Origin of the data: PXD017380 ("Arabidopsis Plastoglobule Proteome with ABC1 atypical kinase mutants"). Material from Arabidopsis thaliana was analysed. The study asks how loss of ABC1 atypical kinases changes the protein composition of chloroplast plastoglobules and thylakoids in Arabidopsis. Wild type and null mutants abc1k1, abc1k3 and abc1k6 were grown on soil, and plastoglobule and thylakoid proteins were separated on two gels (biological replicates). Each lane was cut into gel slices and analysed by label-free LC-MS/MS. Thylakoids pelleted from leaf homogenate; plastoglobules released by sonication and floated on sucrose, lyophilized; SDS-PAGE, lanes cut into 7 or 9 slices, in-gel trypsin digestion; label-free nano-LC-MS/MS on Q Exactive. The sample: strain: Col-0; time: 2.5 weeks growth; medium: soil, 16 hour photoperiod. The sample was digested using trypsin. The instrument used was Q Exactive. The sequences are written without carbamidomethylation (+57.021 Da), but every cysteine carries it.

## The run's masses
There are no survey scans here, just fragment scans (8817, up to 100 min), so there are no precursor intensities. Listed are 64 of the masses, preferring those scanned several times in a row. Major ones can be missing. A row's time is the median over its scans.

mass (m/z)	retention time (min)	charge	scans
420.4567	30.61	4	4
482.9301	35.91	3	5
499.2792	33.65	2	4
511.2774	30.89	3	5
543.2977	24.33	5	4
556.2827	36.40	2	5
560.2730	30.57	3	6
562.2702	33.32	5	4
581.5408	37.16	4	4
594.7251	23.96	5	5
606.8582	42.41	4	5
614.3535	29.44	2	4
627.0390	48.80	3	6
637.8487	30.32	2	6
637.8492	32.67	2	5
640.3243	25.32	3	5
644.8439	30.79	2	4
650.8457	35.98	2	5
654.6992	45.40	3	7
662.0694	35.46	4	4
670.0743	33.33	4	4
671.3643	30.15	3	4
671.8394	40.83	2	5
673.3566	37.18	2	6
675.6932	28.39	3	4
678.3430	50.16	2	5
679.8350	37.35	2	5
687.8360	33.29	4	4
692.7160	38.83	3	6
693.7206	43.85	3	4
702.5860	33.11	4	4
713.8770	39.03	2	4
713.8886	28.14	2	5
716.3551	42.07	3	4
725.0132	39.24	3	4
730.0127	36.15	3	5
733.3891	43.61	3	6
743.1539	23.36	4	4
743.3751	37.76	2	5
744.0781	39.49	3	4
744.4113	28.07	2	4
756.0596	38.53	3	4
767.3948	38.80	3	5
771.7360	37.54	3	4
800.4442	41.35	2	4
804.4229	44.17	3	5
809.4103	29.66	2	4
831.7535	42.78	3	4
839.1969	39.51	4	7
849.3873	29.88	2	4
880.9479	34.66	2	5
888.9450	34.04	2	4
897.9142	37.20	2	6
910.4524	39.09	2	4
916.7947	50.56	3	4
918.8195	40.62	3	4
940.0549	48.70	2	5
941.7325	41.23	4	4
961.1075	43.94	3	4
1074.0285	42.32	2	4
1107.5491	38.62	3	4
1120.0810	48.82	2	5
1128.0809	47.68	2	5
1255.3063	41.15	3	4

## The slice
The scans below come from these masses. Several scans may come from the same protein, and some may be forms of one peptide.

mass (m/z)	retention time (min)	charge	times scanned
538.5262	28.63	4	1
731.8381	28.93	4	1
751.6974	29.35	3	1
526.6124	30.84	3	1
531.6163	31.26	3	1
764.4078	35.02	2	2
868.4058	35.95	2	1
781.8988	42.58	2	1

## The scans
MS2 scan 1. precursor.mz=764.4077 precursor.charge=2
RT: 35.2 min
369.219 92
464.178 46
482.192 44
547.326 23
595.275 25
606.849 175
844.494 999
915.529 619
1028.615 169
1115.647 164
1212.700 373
Suggested sequence: EGEPSIAPSLTLTGR
Conf.: 90%
Also possible: n/a
Peaks accounted for:
547.326  y5
844.494  y8
915.529  y9
1028.615  y10
1115.647  y11
1212.700  y12
606.849  y12^2
482.192  b5-H2O
595.275  b6-H2O

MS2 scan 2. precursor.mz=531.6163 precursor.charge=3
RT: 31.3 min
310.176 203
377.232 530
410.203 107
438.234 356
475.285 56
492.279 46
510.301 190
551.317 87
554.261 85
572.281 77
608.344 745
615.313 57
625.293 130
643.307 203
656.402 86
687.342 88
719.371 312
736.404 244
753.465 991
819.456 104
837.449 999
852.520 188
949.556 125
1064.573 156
Suggested sequence: VAASEAGGITQGIGAYK
Conf.: 99%
Also possible: n/a
Peaks accounted for:
310.176  y2
438.234  y4
551.317  y5
608.344  y6
736.404  y7
837.449  y8
1064.573  y11
643.307  b8
719.371  y7-NH3
625.293  b8-H2O
615.313  a8

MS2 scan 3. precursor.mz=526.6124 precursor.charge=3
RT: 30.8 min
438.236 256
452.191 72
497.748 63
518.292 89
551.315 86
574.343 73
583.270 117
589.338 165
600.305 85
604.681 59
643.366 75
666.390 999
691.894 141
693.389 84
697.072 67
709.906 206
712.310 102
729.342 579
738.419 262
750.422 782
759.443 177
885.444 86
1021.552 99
Suggested sequence: KDELNEVGAAIYQK
Conf.: 90%
Also possible: n/a
Peaks accounted for:
438.236  y3
551.315  y4
693.389  y6
750.422  y7
600.305  b5
729.342  b6
885.444  b8
583.270  b5-NH3
712.310  b6-NH3

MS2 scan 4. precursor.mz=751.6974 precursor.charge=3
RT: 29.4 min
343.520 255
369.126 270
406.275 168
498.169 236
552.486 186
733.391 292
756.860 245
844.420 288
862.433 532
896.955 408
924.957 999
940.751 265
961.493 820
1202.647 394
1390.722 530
Suggested sequence: ESSTGSGAWSTQLVESQNEKK
Conf.: 90%
Also possible: n/a
Peaks accounted for:
733.391  y6
862.433  y7
961.493  y8
1202.647  y10
1390.722  y12
924.957  y17^2
844.420  y7-H2O

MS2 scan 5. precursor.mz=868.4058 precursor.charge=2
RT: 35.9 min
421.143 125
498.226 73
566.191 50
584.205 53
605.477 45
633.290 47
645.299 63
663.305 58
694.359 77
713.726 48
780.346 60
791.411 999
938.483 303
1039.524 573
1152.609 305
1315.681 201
Suggested sequence: M[Oxidation]SGEYLTFPGGGTQFK
Conf.: 90%
Also possible: n/a
Peaks accounted for:
694.359  y7
791.411  y8
938.483  y9
1039.524  y10
1152.609  y11
1315.681  y12
421.143  b4
584.205  b5
566.191  b5-H2O
633.290  b6-CH4SO

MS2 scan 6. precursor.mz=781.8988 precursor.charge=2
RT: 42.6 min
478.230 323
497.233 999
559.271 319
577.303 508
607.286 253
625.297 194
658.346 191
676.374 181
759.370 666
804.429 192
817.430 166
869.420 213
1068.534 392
Suggested sequence: TTFQVVQPINGDPF
Conf.: 90%
Also possible: n/a
Peaks accounted for:
759.370  y7
478.230  b4
577.303  b5
676.374  b6
804.429  b7
869.420  y8-H2O
1068.534  y10-NH3
658.346  b6-H2O

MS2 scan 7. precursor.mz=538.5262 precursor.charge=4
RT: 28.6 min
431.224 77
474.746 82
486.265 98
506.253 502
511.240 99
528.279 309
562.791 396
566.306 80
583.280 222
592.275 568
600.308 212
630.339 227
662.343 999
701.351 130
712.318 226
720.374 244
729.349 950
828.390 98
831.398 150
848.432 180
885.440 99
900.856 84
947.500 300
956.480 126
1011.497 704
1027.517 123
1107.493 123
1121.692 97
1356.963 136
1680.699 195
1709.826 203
Against scan 3, the neutral mass is about 573.26 Da heavier. The peaks in common include scan 3's b5, b6 and b8. Moved by the same mass: that scan's y3 to 1011.497 (y8 here).
Suggested sequence: KDELNEVGAAIYQKPM[Oxidation]SNK
Conf.: 99%
Also possible: n/a
Peaks accounted for:
592.275  y5
720.374  y6
848.432  y7
1011.497  y8
506.253  y8^2
562.791  y9^2
662.343  y12^2
486.265  b4
600.308  b5
729.349  b6
885.440  b8
956.480  b9
1027.517  b10
431.224  y4-CH4SO
528.279  y5-CH4SO
831.398  y7-NH3
947.500  y8-CH4SO
583.280  b5-NH3
712.318  b6-NH3
701.351  a6

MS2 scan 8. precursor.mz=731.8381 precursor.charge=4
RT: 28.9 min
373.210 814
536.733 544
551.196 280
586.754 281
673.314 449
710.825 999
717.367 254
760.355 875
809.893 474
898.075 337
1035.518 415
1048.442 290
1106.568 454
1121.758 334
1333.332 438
Suggested sequence: SFPDEKNEETEVVTETNEEKTDPEK
Conf.: 60%
Also possible: something else (40%)
Peaks accounted for:
373.210  y3
717.367  y6
710.825  y12^2
760.355  y13^2
809.893  y14^2
536.733  y9-NH3^2

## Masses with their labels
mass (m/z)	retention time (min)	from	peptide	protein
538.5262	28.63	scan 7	KDELNEVGAAIYQKPM[Oxidation]SNK	At1g29470
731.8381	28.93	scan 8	SFPDEKNEETEVVTETNEEKTDPEK (uncertain)	At1g29470, if the peptide is right
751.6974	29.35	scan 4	ESSTGSGAWSTQLVESQNEKK	At1g29470
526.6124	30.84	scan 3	KDELNEVGAAIYQK	At1g29470
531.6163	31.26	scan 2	VAASEAGGITQGIGAYK	At1g17220
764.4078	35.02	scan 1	EGEPSIAPSLTLTGR	PSAL
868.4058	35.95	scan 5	M[Oxidation]SGEYLTFPGGGTQFK	At1g29470
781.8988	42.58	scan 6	TTFQVVQPINGDPF	PSAL

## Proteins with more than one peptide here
- Scans 1 and 6: 2 peptides of Photosystem I reaction center subunit XI, chloroplastic (PSAL, Q9SUI4). These scans cover residues 57-70 and 160-174 of its 219 residues.
- Scans 3, 4, 5 and 7: 4 peptides of Probable methyltransferase PMT24 (At1g29470, Q6NPR7). These scans cover residues 212-232, 327-342 and 499-517 of its 770 residues. Scan 8 may belong here too.